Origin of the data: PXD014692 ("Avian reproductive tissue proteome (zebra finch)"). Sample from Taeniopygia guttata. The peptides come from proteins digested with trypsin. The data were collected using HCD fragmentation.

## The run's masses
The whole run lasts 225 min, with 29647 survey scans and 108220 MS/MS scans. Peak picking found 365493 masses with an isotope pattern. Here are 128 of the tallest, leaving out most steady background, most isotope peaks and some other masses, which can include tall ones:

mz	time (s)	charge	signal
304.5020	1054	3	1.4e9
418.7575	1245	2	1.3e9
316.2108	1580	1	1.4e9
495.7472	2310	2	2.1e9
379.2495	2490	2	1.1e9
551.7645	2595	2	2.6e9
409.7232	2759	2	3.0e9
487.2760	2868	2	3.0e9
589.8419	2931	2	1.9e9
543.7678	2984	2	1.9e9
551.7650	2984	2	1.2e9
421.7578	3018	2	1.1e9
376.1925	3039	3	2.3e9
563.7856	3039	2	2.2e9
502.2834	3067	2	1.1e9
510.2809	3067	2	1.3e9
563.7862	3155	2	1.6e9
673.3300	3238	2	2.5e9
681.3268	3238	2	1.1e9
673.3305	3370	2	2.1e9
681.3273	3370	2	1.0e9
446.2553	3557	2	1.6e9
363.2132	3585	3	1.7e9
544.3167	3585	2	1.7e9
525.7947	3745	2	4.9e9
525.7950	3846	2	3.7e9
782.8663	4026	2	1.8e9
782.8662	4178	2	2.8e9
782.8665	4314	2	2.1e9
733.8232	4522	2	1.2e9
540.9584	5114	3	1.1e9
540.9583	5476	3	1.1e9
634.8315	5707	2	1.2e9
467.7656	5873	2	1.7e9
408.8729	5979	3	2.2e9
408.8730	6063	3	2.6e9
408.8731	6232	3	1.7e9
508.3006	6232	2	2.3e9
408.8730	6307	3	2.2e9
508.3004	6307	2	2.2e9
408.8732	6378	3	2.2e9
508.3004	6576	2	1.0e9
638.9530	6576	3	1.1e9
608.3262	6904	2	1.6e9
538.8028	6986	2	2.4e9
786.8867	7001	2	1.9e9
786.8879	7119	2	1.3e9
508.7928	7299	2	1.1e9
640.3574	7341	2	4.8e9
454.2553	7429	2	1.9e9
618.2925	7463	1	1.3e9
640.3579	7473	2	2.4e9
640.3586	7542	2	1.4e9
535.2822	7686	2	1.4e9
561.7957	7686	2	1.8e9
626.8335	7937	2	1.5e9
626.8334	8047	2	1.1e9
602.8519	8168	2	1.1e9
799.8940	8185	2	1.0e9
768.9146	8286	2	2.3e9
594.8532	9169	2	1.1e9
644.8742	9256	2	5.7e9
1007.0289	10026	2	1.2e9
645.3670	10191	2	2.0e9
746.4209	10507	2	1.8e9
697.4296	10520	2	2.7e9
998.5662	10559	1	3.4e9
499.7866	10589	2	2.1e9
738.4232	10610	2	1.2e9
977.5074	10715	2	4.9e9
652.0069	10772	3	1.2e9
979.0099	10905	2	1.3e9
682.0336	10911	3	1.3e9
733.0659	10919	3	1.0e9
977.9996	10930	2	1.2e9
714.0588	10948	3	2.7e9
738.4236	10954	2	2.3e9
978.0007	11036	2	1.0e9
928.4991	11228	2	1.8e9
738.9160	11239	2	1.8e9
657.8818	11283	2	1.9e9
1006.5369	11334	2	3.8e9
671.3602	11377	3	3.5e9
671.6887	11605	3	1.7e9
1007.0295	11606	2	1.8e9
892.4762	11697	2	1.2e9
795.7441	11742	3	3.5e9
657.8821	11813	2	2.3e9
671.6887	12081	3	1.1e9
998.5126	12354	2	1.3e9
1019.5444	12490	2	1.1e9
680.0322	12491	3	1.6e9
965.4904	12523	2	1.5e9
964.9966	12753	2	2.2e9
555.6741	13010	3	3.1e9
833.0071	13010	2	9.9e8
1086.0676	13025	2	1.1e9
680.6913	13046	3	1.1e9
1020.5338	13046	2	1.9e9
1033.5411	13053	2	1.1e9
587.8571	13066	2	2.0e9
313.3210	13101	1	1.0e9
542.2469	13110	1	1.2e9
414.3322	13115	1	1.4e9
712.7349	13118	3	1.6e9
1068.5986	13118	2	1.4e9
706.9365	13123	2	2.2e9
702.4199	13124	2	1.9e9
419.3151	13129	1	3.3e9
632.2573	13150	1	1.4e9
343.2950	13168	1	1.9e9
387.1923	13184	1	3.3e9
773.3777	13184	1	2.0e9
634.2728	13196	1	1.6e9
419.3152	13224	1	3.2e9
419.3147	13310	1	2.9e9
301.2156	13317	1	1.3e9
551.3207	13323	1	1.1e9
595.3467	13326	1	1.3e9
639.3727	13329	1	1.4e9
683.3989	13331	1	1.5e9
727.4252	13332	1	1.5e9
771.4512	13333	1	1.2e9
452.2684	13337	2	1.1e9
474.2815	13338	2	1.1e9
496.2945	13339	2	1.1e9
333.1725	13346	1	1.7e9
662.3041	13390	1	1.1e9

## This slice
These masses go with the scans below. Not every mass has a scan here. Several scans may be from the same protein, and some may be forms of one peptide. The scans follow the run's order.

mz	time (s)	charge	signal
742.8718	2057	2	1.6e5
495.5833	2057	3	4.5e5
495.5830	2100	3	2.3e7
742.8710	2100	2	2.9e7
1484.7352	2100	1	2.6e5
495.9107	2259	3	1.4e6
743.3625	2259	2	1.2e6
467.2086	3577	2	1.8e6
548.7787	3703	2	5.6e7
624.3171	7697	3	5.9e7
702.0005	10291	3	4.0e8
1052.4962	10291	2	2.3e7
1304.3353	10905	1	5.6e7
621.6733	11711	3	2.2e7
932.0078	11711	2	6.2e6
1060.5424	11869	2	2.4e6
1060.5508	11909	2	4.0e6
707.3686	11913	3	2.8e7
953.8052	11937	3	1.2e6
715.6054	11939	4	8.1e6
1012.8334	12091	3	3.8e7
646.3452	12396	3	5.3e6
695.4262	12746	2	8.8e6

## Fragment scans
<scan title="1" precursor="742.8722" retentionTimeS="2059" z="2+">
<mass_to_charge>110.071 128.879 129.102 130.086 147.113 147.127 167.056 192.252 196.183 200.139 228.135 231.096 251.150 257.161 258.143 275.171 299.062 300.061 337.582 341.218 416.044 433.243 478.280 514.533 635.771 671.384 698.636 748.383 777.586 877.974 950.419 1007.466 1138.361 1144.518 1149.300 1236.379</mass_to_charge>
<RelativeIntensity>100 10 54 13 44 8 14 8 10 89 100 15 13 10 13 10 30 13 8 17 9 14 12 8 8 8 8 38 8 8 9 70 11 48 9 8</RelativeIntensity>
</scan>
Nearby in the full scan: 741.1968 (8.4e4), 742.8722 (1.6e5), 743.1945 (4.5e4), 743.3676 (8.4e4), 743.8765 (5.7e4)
Peak assignments:
110.071,Imm-H
129.102,y1-18
130.086,y1-17
147.113,y1
200.139,a2
228.135,b2
251.150,int IH
257.161,y2-18
258.143,y2-17
275.171,y2
341.218,b3
433.243,y4
478.280,b4
748.383,y7
1007.466,y10
1144.518,y11
Best candidate: NIIHGSDSVESAQK (prob. 0.99)

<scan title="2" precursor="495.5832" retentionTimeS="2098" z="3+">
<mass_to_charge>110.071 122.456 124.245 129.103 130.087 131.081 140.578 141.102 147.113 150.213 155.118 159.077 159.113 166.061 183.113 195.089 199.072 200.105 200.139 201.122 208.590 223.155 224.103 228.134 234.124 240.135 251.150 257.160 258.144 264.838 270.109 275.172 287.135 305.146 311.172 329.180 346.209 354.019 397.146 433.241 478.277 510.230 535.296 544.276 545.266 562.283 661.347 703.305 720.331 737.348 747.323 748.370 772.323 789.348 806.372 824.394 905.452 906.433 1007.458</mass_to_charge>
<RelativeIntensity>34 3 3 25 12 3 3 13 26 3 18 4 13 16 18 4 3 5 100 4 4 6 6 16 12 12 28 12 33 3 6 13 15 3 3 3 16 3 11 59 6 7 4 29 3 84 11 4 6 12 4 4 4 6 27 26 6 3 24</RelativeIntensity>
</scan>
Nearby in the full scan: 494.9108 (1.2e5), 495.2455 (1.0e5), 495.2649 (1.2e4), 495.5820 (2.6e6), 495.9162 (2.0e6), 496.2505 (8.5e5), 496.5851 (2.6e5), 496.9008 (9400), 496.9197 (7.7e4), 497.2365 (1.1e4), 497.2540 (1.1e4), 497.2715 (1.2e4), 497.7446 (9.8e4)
The same neutral mass as scan 1, at another charge. Shared peaks include scan 1's b2, b4, y1, y2, y4 and y10.
Peak assignments:
110.071,Imm-H
129.103,y1-18
130.087,y1-17
131.081,int SA-28
147.113,y1
159.077,int SA
195.089,int HG
200.139,a2
223.155,int IH-28
228.134,b2
251.150,int IH
257.160,y2-18
258.144,y2-17
275.172,y2
287.135,int SAQ
329.180,y3-17
346.209,y3
397.146,int HGSD
433.241,y4
478.277,b4
535.296,b5
544.276,y5-18
562.283,y5
661.347,y6
720.331,b7-17
806.372,b8-18
824.394,b8
905.452,b9-18
906.433,b9-17
1007.458,y10
Best candidate: NIIHGSDSVESAQK (prob. 0.99)

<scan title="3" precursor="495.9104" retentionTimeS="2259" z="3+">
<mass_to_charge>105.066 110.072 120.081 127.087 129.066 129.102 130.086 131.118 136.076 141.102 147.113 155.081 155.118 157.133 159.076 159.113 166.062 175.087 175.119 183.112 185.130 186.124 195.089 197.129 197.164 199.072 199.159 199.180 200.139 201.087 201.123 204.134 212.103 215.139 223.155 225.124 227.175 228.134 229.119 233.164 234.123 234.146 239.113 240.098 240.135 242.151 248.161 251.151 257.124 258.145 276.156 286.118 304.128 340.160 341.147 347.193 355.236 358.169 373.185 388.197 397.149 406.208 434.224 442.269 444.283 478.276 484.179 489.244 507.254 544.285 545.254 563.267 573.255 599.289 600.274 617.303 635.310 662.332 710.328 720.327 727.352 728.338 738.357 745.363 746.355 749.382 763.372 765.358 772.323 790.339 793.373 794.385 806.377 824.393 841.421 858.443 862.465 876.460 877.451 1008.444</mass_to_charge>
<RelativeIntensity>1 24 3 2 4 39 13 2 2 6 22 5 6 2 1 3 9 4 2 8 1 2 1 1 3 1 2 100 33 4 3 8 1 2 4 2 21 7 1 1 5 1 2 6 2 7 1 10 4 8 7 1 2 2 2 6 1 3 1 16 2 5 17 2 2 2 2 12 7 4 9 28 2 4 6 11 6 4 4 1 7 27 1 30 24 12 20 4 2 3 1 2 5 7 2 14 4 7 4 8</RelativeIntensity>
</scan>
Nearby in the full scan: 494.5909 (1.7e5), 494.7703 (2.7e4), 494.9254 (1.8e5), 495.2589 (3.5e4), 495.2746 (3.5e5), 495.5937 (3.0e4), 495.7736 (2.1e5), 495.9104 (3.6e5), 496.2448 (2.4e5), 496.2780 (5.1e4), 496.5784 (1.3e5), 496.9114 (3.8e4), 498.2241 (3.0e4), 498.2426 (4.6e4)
Relative to scan 1, this peptide measures about 0.98 Da heavier. Recurring here: scan 1's b2, b4 and y1. Moved by the same mass: that scan's y2 to 276.156, y4 to 434.224, y10 to 1008.444.
Peak assignments:
110.072,Imm-H
129.102,y1-18
130.086,y1-17
147.113,y1
200.139,a2
228.134,b2
258.145,y2-18
276.156,y2
347.193,y3
397.149,int HGSD
434.224,y4
478.276,b4
545.254,y5-18
563.267,y5
573.255,y11(2+)
662.332,y6
720.327,b7-17
806.377,b8-18
824.393,b8
1008.444,y10
Best candidate: NIIHGSDSVESAQ[Deamidated]K (prob. 0.99)

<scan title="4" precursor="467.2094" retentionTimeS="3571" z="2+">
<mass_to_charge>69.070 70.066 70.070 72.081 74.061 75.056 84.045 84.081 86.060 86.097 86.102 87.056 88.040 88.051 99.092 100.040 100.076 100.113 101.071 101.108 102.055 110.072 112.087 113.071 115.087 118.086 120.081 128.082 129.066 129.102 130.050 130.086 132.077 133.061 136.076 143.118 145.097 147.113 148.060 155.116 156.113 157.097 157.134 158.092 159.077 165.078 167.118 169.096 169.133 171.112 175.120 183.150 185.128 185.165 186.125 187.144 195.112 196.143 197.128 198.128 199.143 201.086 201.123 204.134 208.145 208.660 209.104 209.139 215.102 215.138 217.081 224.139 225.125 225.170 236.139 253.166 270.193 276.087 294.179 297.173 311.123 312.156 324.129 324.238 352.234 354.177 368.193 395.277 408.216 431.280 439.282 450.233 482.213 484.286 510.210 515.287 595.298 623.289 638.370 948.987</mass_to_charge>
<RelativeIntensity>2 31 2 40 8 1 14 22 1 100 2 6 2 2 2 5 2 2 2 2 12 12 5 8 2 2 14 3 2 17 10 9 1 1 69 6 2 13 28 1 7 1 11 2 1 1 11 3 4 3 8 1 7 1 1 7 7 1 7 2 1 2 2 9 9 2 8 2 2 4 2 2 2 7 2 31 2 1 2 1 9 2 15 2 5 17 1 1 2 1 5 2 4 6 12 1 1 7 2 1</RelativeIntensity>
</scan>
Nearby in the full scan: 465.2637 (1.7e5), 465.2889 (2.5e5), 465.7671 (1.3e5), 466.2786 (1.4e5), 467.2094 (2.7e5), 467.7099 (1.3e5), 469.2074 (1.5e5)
Peak assignments:
84.045,Imm-E-18
86.097,Imm-L/I
88.040,Imm-D
102.055,Imm-E
110.072,Imm-H
130.050,y1-18
136.076,Imm-Y
148.060,y1
209.104,b2
311.123,y2
312.156,b5(2+)
324.129,b3
482.213,a4
510.210,b4
595.298,a5
623.289,b5
Best candidate: AHDWIYE (prob. 0.90)

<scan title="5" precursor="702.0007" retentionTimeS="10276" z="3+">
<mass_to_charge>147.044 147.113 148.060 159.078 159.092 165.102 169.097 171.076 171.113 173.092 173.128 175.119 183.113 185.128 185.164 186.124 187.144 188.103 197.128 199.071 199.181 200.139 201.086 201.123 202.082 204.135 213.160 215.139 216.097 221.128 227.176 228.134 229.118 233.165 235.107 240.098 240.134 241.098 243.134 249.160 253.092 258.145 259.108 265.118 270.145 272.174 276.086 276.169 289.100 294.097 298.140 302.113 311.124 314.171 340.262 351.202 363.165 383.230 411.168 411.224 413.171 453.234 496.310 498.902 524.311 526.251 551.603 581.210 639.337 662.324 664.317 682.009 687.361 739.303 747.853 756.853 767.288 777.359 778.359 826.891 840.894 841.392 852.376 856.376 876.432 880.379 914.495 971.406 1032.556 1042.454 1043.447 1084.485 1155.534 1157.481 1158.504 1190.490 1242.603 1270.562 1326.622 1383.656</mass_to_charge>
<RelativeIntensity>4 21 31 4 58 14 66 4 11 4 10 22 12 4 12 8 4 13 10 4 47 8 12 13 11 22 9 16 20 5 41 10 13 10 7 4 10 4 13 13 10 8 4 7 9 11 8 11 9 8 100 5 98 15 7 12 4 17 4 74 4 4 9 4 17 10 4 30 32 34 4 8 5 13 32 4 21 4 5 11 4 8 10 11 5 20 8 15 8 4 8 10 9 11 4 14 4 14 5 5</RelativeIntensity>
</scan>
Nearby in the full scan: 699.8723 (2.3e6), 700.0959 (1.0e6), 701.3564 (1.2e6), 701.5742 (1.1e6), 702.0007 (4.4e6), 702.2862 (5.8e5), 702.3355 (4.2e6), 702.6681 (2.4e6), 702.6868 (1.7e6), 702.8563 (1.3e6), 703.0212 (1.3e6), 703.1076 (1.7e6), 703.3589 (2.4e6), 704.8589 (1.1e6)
Peak assignments:
148.060,y1
159.092,Imm-W
169.097,b2
270.145,a3
298.140,b3
311.124,y2
314.171,int AEL
383.230,a4
411.224,b4
496.310,a5
524.311,b5
581.210,int PC[Carbamidomethyl]AHD
639.337,b6
747.853,b13(2+)
767.288,int PC[Carbamidomethyl]AHDW
840.894,b14(2+)
841.392,b14(2+) M+1
914.495,b8
1190.490,y9
1242.603,b11
Best candidate: PAELIDFKPC[Carbamidomethyl]AHDWIYE (prob. 0.99)

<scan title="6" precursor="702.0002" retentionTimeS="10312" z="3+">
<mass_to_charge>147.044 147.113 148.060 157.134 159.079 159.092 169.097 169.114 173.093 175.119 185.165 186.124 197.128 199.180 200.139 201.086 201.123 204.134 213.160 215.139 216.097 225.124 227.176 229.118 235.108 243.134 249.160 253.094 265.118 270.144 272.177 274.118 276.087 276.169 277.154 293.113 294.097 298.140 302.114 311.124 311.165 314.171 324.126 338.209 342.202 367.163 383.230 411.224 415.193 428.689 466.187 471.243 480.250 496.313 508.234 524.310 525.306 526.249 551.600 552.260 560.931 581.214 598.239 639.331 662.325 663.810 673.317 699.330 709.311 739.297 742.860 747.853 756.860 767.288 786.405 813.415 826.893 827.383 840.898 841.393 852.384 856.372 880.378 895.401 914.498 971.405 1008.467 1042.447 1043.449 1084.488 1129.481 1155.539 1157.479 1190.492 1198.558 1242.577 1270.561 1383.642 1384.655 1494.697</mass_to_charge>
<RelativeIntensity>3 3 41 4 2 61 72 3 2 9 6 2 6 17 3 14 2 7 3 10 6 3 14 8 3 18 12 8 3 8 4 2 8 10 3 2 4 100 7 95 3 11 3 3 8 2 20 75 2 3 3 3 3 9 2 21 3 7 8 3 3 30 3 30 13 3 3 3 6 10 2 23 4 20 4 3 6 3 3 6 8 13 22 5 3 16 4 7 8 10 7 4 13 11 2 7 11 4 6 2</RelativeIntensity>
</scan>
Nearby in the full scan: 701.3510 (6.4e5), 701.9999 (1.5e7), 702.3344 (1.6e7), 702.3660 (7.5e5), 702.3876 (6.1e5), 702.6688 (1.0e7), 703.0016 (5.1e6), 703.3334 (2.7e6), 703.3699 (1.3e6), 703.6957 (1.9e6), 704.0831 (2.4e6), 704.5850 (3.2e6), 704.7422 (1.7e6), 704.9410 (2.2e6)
The same precursor as scan 5. Recurring here: that scan's b5, b6, b8, b13(2+), b14(2+), y1, y2 and y9.
Peak assignments:
148.060,y1
159.092,Imm-W
169.097,b2
173.093,int AE-28
199.180,int LI-28
201.086,int AE
201.123,int ID-28
215.139,int EL-28
225.124,int EL-18
227.176,int LI
229.118,int ID
243.134,int EL
249.160,int IY-28
253.094,int HD
270.144,a3
274.118,int DW-28
276.169,int FK
277.154,int IY
293.113,y2-18
298.140,b3
302.114,int DW
311.124,y2
314.171,int AEL
342.202,int LID
383.230,a4
411.224,b4
466.187,int PC[Carbamidomethyl]AH
471.243,int ELID
496.313,a5
524.310,b5
552.260,int HDWI
581.214,int PC[Carbamidomethyl]AHD
639.331,b6
747.853,b13(2+)
767.288,int PC[Carbamidomethyl]AHDW
786.405,b7
840.898,b14(2+)
914.498,b8
1190.492,y9
1494.697,b13
Best candidate: PAELIDFKPC[Carbamidomethyl]AHDWIYE (prob. 0.99)

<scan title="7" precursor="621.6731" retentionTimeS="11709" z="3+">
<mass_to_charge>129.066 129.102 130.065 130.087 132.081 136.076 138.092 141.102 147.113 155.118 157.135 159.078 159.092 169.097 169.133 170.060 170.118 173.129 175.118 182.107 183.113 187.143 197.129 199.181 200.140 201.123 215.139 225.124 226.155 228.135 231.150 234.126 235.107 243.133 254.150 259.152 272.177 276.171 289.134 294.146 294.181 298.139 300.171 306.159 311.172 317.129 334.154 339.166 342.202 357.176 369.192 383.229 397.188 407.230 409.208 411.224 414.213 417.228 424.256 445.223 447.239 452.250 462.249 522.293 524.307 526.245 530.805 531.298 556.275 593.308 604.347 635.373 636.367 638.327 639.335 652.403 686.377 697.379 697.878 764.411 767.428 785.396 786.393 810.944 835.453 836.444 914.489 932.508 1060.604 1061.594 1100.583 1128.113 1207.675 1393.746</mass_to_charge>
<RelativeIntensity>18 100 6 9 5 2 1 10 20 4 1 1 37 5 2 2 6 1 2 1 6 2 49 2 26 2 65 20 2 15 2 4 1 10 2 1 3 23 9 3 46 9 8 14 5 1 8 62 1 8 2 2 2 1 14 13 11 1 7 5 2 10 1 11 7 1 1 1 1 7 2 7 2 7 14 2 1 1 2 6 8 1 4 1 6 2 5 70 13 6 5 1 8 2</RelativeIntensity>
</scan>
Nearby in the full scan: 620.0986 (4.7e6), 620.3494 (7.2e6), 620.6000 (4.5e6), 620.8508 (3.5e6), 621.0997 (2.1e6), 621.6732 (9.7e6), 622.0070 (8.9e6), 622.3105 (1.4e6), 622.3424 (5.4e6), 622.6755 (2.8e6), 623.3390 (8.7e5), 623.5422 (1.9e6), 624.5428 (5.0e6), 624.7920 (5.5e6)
Peak assignments:
129.102,y1-18
130.087,y1-17
141.102,int PA-28
147.113,y1
159.092,Imm-W
169.097,int PA
200.140,int IN-28
215.139,a2
225.124,b2-18
226.155,int KP
228.135,int IN
243.133,b2
272.177,int LW-28
276.171,y2-18
294.181,y2
298.139,int PAE
300.171,int LW
306.159,int WF-28
334.154,int WF
339.166,b3-18
342.202,int LID
357.176,b3
409.208,y3
411.224,int PAEL
414.213,int NLW
447.239,int LWF
452.250,b4-18
462.249,int WFK
522.293,y4
524.307,int PAELI
530.805,y9(2+)
604.347,y10(2+)
635.373,y5
638.327,b5-18
639.335,int PAELID
697.379,y11(2+)
697.878,y11(2+) M+1
764.411,y6
785.396,b6-18
810.944,y13(2+)
835.453,y7
932.508,y8
1060.604,y9
1207.675,y10
1393.746,y11
Best candidate: EINLWFKPAELIDFK (prob. 0.99)

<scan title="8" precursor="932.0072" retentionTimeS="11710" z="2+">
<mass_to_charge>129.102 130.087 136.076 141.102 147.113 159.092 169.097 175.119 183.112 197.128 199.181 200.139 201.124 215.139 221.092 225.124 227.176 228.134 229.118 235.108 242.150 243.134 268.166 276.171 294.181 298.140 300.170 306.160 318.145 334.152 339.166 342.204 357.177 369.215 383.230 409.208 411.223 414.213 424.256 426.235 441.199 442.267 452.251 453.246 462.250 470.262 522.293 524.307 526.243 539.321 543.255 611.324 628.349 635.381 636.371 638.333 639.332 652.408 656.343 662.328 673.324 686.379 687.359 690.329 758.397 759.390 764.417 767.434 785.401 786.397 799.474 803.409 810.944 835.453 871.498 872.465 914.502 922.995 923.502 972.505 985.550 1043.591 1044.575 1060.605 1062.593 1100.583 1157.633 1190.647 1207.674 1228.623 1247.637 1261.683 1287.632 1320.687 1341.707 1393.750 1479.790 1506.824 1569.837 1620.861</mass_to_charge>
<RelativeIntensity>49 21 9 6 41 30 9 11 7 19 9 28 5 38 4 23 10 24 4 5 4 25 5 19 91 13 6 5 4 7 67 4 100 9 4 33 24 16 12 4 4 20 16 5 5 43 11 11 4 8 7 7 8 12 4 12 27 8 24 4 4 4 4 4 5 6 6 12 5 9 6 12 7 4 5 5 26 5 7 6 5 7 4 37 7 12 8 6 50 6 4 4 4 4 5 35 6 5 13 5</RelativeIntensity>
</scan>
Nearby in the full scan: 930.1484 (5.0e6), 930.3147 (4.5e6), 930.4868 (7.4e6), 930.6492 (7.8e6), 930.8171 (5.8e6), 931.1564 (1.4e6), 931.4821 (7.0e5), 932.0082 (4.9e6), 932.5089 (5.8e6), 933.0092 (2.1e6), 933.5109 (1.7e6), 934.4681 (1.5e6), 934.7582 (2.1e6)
The same neutral mass as scan 7, in a different charge state and at about the same time. Recurring here: that scan's y4, y5, y6, y7, y9, y10, y11 and y13(2+).
Peak assignments:
129.102,y1-18
130.087,y1-17
141.102,int PA-28
147.113,y1
159.092,Imm-W
169.097,int PA
199.181,int LI-28
200.139,int IN-28
201.124,int ID-28
215.139,a2
225.124,b2-18
227.176,int LI
228.134,int IN
229.118,int ID
243.134,b2
276.171,y2-18
294.181,y2
298.140,int PAE
300.170,int LW
339.166,b3-18
342.204,int LID
357.177,b3
409.208,y3
411.223,int PAEL
414.213,int NLW
426.235,int KPAE
442.267,a4
452.251,b4-18
462.250,int WFK
470.262,b4
522.293,y4
524.307,int PAELI
628.349,a5
635.381,y5
638.333,b5-18
639.332,int PAELID
656.343,b5
764.417,y6
785.401,b6-18
803.409,b6
810.944,y13(2+)
835.453,y7
914.502,y8-18
922.995,p-18(2+)
923.502,p-17(2+)
1060.605,y9
1190.647,y10-17
1207.674,y10
1393.750,y11
1506.824,y12
1569.837,b13
Best candidate: EINLWFKPAELIDFK (prob. 0.99)

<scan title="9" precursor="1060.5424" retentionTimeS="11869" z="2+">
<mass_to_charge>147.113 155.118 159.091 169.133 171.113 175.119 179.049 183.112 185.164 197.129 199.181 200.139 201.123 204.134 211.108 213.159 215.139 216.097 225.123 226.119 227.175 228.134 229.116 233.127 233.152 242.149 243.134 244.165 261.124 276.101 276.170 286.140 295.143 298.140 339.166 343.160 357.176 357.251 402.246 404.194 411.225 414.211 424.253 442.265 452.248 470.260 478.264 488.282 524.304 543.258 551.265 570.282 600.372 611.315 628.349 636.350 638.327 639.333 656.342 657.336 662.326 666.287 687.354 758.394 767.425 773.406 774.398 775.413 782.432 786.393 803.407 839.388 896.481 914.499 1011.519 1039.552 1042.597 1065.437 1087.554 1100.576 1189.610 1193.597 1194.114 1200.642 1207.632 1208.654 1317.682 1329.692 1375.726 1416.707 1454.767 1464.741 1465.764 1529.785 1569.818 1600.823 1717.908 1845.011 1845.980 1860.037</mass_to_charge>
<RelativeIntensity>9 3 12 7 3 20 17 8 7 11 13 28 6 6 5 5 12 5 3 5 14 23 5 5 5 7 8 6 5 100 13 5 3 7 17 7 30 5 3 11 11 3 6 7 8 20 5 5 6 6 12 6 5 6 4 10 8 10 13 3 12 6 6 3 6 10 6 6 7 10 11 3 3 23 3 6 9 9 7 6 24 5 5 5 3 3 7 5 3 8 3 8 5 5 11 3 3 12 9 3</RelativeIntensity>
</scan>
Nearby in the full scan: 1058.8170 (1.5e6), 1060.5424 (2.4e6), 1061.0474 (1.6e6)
Against scan 8, the neutral mass is about 257.07 Da heavier. Recurring here: that scan's b2, b3, b4, b5, b6 and b13. Shifted by that mass: that scan's y1 to 404.194 (y3 here), y2 to 551.265 (y4 here), y3 to 666.287 (y5 here), y9 to 1317.682 (y11 here), y10 to 1464.741 (y12 here).
Peak assignments:
159.091,Imm-W
179.049,y1
199.181,int LI-28
200.139,int IN-28
201.123,int ID-28
215.139,a2
225.123,b2-18
227.175,int LI
228.134,int IN
229.116,int ID
243.134,b2
276.101,y2
276.170,int FK
298.140,int PAE
339.166,b3-18
357.176,b3
404.194,y3
411.225,int PAEL
414.211,int NLW
442.265,a4
452.248,b4-18
470.260,b4
524.304,int PAELI
551.265,y4
628.349,a5
638.327,b5-18
639.333,int PAELID
656.342,b5
666.287,y5
775.413,a6
803.407,b6
914.499,b15-17(2+)
1011.519,b8-17
1317.682,y11
1464.741,y12
1569.818,b13
1845.011,b15
Best candidate: EINLWFKPAELIDFKPC[Carbamidomethyl] (prob. 0.99)

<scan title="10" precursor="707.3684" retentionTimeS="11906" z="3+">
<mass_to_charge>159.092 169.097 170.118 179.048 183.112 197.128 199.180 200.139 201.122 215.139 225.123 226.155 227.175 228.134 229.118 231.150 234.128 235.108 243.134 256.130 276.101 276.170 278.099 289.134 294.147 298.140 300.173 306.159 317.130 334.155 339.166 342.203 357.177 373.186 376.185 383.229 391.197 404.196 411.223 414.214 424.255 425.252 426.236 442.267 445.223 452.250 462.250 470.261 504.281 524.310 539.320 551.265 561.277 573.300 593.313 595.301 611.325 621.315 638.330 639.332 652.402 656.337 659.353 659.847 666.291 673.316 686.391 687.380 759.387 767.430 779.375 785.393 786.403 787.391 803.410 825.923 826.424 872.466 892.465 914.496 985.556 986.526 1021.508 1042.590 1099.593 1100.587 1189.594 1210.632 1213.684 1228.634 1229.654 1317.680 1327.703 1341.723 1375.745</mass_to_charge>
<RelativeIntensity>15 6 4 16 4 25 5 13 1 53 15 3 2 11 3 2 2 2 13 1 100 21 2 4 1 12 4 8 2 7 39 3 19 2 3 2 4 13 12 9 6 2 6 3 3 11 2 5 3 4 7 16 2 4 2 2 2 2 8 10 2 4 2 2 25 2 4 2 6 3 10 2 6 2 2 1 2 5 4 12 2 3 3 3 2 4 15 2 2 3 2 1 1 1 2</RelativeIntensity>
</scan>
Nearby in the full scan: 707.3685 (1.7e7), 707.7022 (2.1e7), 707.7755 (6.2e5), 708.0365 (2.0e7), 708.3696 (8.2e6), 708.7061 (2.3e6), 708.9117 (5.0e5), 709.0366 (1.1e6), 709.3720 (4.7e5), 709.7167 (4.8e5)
The same neutral mass as scan 9, at another charge. Shared peaks include scan 9's b5, b6, y1, y2, y3, y4, y5 and y11.
Peak assignments:
159.092,Imm-W
169.097,int PA
179.048,y1
199.180,int LI-28
200.139,int IN-28
201.122,int ID-28
215.139,a2
225.123,b2-18
226.155,int KP
227.175,int LI
228.134,int IN
229.118,int ID
243.134,b2
276.101,y2
276.170,int FK
298.140,int PAE
300.173,int LW
306.159,int WF-28
334.155,int WF
339.166,b3-18
342.203,int LID
357.177,b3
376.185,int IDF
391.197,int DFK
404.196,y3
411.223,int PAEL
414.214,int NLW
426.236,int KPAE
442.267,a4
452.250,b4-18
462.250,int WFK
470.261,b4
504.281,int IDFK
524.310,int PAELI
551.265,y4
595.301,y10(2+)
638.330,b5-18
639.332,int PAELID
656.337,b5
659.353,y11(2+)
666.291,y5
779.375,y6
785.393,b6-18
803.410,b6
825.923,y13(2+)
826.424,y13(2+) M+1
892.465,y7
914.496,b15-17(2+)
1021.508,y8
1099.593,b9
1189.594,y10
1210.632,b10-18
1228.634,b10
1317.680,y11
1341.723,b11
Best candidate: EINLWFKPAELIDFKPC[Carbamidomethyl] (prob. 0.99)

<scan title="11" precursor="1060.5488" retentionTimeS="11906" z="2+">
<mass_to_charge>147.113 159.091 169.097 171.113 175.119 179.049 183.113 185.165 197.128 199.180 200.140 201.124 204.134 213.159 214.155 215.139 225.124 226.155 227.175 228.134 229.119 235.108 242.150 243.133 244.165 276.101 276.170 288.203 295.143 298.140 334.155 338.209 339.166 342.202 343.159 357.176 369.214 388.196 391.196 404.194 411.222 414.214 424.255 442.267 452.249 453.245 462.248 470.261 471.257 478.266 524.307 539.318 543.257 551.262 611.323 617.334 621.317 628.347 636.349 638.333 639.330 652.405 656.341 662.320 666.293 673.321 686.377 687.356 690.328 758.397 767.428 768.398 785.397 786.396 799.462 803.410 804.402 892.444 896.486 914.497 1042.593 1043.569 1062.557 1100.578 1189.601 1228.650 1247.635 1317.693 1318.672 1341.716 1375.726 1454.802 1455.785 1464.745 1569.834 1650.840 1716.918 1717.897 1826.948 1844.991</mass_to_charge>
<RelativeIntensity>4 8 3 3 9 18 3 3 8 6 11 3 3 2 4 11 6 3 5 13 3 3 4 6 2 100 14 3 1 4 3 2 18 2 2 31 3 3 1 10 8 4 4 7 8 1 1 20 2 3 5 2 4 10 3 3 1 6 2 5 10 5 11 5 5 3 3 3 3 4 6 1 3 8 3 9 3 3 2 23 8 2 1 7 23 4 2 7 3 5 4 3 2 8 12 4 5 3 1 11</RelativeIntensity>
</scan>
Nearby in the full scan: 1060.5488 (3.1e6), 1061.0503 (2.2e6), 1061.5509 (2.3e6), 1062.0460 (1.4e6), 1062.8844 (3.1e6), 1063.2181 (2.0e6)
Same neutral mass as scan 10, at another charge and at about the same time. Shared peaks include scan 10's y1, y2, y3, y4, y5, y7, y10 and y11.
Peak assignments:
159.091,Imm-W
169.097,int PA
179.049,y1
199.180,int LI-28
200.140,int IN-28
201.124,int ID-28
215.139,a2
225.124,b2-18
226.155,int KP
227.175,int LI
228.134,int IN
229.119,int ID
243.133,b2
276.101,y2
276.170,int FK
298.140,int PAE
334.155,int WF
339.166,b3-18
342.202,int LID
357.176,b3
391.196,int DFK
404.194,y3
411.222,int PAEL
414.214,int NLW
442.267,a4
452.249,b4-18
462.248,int WFK
470.261,b4
524.307,int PAELI
551.262,y4
628.347,a5
638.333,b5-18
656.341,b5
666.293,y5
785.397,b6-18
786.396,b6-17
803.410,b6
892.444,y7
914.497,b15-17(2+)
1189.601,y10
1228.650,b10
1317.693,y11
1341.716,b11
1454.802,b12
1464.745,y12
1569.834,b13
1650.840,y13
1716.918,b14
1844.991,b15
Best candidate: EINLWFKPAELIDFKPC[Carbamidomethyl] (prob. 0.99)

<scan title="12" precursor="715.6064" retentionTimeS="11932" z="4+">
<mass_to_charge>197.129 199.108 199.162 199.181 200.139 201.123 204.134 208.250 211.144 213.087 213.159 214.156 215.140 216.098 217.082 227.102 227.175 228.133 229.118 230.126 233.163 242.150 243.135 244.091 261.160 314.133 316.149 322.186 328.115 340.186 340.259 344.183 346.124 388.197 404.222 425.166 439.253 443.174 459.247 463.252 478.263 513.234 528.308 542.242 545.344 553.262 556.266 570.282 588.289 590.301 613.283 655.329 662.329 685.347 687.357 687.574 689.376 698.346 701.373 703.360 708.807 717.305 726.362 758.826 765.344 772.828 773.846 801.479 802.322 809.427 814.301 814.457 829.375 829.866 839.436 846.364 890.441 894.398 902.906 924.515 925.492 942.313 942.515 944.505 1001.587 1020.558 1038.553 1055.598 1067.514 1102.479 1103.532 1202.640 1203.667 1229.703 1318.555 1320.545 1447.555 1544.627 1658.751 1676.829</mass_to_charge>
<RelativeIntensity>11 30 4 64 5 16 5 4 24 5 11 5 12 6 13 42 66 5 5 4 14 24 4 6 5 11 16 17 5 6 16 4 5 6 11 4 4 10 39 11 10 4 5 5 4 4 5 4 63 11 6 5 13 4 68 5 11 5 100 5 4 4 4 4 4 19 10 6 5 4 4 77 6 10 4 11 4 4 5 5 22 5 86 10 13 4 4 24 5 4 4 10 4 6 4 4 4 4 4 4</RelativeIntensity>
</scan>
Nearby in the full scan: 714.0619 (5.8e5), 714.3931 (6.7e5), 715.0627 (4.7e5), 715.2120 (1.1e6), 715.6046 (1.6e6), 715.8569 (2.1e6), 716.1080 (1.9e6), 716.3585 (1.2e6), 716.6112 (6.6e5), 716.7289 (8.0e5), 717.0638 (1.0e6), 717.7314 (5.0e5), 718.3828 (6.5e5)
Peak assignments:
199.108,int PE-28
199.181,int IL-28
201.123,int EV-28
211.144,b2
214.156,int LQ-28
215.140,int LE-28
216.098,int DQ-28
217.082,int ES
227.102,int PE
227.175,int IL
228.133,int VAG
229.118,int EV
230.126,y3(2+)
233.163,int FL-28
242.150,int LQ
243.135,int LE
244.091,int DQ
261.160,int FL
314.133,int PES
316.149,int SEV
322.186,y2
328.115,int ESE-18
340.186,b3
346.124,int ESE
443.174,int PESE
459.247,y3
463.252,y7-17(2+)
528.308,y8(2+)
542.242,int PESEV
556.266,b5
570.282,y4-18
588.289,y4
613.283,int PESEVA
655.329,b6
701.373,y5
726.362,b7
765.344,b14(2+)
814.457,y6
829.375,b15(2+)
894.398,b16-17(2+)
902.906,b16(2+)
924.515,y7-18
925.492,y7-17
942.515,y7
1055.598,y8
1067.514,y17(2+)
Best candidate: LPESEVAGTHYTEDQFLQILEHFR (prob. 0.99)

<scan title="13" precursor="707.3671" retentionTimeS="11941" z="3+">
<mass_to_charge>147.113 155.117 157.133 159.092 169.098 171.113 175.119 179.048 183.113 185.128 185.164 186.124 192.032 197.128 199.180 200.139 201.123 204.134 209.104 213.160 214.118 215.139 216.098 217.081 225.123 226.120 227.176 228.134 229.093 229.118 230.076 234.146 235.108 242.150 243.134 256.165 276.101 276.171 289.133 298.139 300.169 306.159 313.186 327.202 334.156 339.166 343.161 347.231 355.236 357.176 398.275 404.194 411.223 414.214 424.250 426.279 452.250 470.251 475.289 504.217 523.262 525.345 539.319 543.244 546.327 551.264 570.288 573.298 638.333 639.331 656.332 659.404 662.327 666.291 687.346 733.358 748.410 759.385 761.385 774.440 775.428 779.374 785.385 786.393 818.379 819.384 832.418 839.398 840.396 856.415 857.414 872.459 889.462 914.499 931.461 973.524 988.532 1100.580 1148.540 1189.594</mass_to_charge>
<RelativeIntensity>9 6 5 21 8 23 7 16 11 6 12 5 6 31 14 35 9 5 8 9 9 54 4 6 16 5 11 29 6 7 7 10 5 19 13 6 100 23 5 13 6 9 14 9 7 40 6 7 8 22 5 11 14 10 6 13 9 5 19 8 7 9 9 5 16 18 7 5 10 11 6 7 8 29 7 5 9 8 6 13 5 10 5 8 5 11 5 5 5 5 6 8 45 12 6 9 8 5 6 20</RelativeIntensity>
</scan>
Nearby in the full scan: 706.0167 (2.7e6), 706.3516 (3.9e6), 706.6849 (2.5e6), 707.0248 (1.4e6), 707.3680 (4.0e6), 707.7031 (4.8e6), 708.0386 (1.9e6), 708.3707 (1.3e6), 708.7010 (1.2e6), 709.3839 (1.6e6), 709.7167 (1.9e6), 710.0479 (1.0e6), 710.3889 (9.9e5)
The same neutral mass as scan 11, in a different charge state. Shared peaks include scan 11's b2, b3, y1, y2, y3, y4, y5 and y10.
Peak assignments:
159.092,Imm-W
179.048,y1
215.139,a2
225.123,b2-18
243.134,b2
276.101,y2
298.139,int PAE
339.166,b3-18
357.176,b3
404.194,y3
411.223,int PAEL
414.214,int NLW
452.250,b4-18
551.264,y4
638.333,b5-18
639.331,int PAELID
666.291,y5
779.374,y6
1189.594,y10
Best candidate: EINLWFKPAELIDFKPC[Carbamidomethyl] (prob. 0.99)

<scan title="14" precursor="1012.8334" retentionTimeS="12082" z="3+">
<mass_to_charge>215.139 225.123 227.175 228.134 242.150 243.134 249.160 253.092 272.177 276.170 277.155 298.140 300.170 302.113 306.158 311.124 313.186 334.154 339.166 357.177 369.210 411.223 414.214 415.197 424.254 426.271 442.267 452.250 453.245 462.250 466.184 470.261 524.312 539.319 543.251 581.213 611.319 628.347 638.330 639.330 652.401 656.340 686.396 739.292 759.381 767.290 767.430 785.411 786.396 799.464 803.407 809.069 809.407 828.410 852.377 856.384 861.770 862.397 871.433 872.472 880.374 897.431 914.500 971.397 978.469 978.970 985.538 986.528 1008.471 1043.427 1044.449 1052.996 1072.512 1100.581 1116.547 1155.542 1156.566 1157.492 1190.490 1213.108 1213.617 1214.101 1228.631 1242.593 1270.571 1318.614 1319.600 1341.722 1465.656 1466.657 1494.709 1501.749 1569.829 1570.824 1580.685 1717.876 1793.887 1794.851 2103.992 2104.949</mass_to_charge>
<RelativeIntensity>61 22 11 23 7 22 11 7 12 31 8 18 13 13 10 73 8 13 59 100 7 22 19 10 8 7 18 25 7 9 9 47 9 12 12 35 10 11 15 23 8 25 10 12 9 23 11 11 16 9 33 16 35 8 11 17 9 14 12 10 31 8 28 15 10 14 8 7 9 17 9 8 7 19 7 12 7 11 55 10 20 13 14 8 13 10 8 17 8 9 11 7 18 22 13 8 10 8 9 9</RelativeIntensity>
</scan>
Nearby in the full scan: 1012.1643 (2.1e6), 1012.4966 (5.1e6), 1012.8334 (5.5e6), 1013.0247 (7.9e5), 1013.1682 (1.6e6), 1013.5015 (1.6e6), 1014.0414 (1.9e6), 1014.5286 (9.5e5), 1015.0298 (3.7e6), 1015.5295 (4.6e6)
Peak assignments:
215.139,a2
225.123,b2-18
227.175,int LI
228.134,int IN
243.134,b2
249.160,int IY-28
253.092,int HD
272.177,int LW-28
276.170,int FK
277.155,int IY
298.140,int PAE
300.170,int LW
302.113,int DW
306.158,int WF-28
311.124,y2
334.154,int WF
339.166,b3-18
357.177,b3
411.223,int PAEL
414.214,int NLW
415.197,int DWI
442.267,a4
452.250,b4-18
462.250,int WFK
466.184,int PC[Carbamidomethyl]AH
470.261,b4
524.312,int PAELI
581.213,int PC[Carbamidomethyl]AHD
628.347,a5
638.330,b5-18
639.330,b5-18 M+1
656.340,b5
767.290,int PC[Carbamidomethyl]AHDW
785.411,b13(2+)
803.407,b6
1116.547,y18(2+)
1190.490,y9
1213.108,b20(2+)
1213.617,b20(2+) M+1
1228.631,b10
1341.722,b11
1465.656,y11
1466.657,y11 M+1
1569.829,b13
1570.824,b13 M+1
1580.685,y12
2103.992,y17
Best candidate: EINLWFKPAELIDFKPC[Carbamidomethyl]AHDWIYE isolated at M+2 (prob. 0.99)

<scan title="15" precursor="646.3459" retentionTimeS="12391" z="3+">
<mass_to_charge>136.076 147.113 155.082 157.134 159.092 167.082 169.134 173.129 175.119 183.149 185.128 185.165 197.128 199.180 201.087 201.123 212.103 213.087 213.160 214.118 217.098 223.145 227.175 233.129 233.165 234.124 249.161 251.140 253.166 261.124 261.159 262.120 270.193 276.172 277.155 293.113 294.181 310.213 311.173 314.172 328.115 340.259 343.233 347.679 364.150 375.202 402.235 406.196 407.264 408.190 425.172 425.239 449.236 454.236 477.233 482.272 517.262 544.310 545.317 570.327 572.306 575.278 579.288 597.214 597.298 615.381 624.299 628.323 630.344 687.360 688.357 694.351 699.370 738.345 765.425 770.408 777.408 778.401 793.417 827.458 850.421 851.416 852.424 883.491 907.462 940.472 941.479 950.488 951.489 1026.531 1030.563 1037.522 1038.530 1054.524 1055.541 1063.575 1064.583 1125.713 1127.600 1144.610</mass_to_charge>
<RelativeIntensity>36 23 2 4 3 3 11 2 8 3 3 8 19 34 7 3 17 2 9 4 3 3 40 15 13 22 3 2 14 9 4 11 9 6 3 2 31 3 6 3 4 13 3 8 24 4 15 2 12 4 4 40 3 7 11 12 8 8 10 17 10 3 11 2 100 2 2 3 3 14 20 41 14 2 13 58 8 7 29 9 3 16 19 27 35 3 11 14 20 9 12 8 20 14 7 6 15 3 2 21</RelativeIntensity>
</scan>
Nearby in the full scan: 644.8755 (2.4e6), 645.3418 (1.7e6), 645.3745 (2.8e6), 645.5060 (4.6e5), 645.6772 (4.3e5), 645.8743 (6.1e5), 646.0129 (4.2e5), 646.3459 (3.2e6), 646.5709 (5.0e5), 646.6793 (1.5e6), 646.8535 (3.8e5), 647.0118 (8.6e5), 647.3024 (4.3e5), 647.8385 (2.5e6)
Peak assignments:
136.076,Imm-Y
147.113,y1
157.134,int LA-28
169.134,int PV-28
175.119,b3-18(2+)
185.128,int LA
197.128,int PV
201.087,int AE
213.087,int PD
214.118,int VN
233.129,b4-17(2+)
233.165,int FL-28
234.124,int NF-28
253.166,b2-17
261.159,int FL
262.120,int NF
270.193,b2
276.172,y2-18
277.155,y2-17
293.113,int EY
294.181,y2
311.173,int PVN
314.172,int LAE
328.115,int PDD
347.679,b6(2+)
364.150,int AEY
375.202,int NFL
406.196,int EYL
407.264,y3
454.236,b8(2+)
477.233,int LAEY
482.272,b4
570.327,y4
579.288,b5-18
597.298,b5
694.351,b6
699.370,y5
765.425,a7
770.408,y6
793.417,b7
883.491,y7
907.462,b8
1026.531,a9
1030.563,y8
1054.524,b9
1144.610,y9
Best candidate: IRPDDPVNFLAEYLFK (prob. 0.99)

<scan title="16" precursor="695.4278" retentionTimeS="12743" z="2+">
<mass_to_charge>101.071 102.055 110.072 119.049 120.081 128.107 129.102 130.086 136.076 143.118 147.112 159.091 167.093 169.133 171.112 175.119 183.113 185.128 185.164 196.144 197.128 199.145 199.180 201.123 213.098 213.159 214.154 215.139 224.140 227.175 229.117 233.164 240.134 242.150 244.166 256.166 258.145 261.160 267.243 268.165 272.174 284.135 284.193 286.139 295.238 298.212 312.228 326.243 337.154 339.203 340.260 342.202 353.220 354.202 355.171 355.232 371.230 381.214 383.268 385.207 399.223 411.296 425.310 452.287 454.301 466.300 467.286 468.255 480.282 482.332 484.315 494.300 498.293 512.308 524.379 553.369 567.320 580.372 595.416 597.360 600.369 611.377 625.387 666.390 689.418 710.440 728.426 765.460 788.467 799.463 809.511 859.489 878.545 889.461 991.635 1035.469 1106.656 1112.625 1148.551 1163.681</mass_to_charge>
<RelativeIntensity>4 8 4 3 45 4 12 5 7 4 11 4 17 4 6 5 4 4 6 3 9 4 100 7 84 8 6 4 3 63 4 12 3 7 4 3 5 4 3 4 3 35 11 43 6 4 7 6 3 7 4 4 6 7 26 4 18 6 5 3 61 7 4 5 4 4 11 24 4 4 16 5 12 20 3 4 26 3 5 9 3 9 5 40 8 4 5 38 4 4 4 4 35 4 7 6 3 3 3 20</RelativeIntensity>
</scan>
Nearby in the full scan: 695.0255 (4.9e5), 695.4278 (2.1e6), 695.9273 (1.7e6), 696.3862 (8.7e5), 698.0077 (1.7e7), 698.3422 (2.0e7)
Peak assignments: no ion series assigned
Best candidate: not identified

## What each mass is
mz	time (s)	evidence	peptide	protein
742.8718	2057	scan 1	NIIHGSDSVESAQK	NME2
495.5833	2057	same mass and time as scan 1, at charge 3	NIIHGSDSVESAQK	NME2
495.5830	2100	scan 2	NIIHGSDSVESAQK	NME2
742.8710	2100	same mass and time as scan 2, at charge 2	NIIHGSDSVESAQK	NME2
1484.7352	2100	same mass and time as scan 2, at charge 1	NIIHGSDSVESAQK	NME2
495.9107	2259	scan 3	NIIHGSDSVESAQ[Deamidated]K	NME2
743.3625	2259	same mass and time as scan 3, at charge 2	NIIHGSDSVESAQ[Deamidated]K	NME2
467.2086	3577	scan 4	AHDWIYE	NME2
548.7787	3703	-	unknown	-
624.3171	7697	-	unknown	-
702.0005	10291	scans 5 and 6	PAELIDFKPC[Carbamidomethyl]AHDWIYE	NME2
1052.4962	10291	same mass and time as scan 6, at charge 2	PAELIDFKPC[Carbamidomethyl]AHDWIYE	NME2
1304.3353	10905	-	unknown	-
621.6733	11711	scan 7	EINLWFKPAELIDFK	NME2
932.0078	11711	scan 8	EINLWFKPAELIDFK	NME2
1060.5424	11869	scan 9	EINLWFKPAELIDFKPC[Carbamidomethyl]	NME2
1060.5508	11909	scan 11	EINLWFKPAELIDFKPC[Carbamidomethyl]	NME2
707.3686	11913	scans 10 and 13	EINLWFKPAELIDFKPC[Carbamidomethyl]	NME2
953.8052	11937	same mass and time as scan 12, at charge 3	LPESEVAGTHYTEDQFLQILEHFR	AK7
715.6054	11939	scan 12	LPESEVAGTHYTEDQFLQILEHFR	AK7
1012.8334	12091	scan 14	EINLWFKPAELIDFKPC[Carbamidomethyl]AHDWIYE isolated at M+2	NME2
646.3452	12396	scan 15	IRPDDPVNFLAEYLFK	AK7
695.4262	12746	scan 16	unknown	-

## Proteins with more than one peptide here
- Scans 1, 2, 3, 4, 5, 6, 7, 8, 9, 10, 11, 13 and 14: 6 peptides of Nucleoside diphosphate kinase (NME2, A0A674GK92). These scans cover residues 288-325 of its 325 residues.
- Scans 12 and 15: 2 peptides of Adenylate kinase 7 (AK7, A0A674GJ68). These scans cover residues 537-560 and 701-716 of its 726 residues.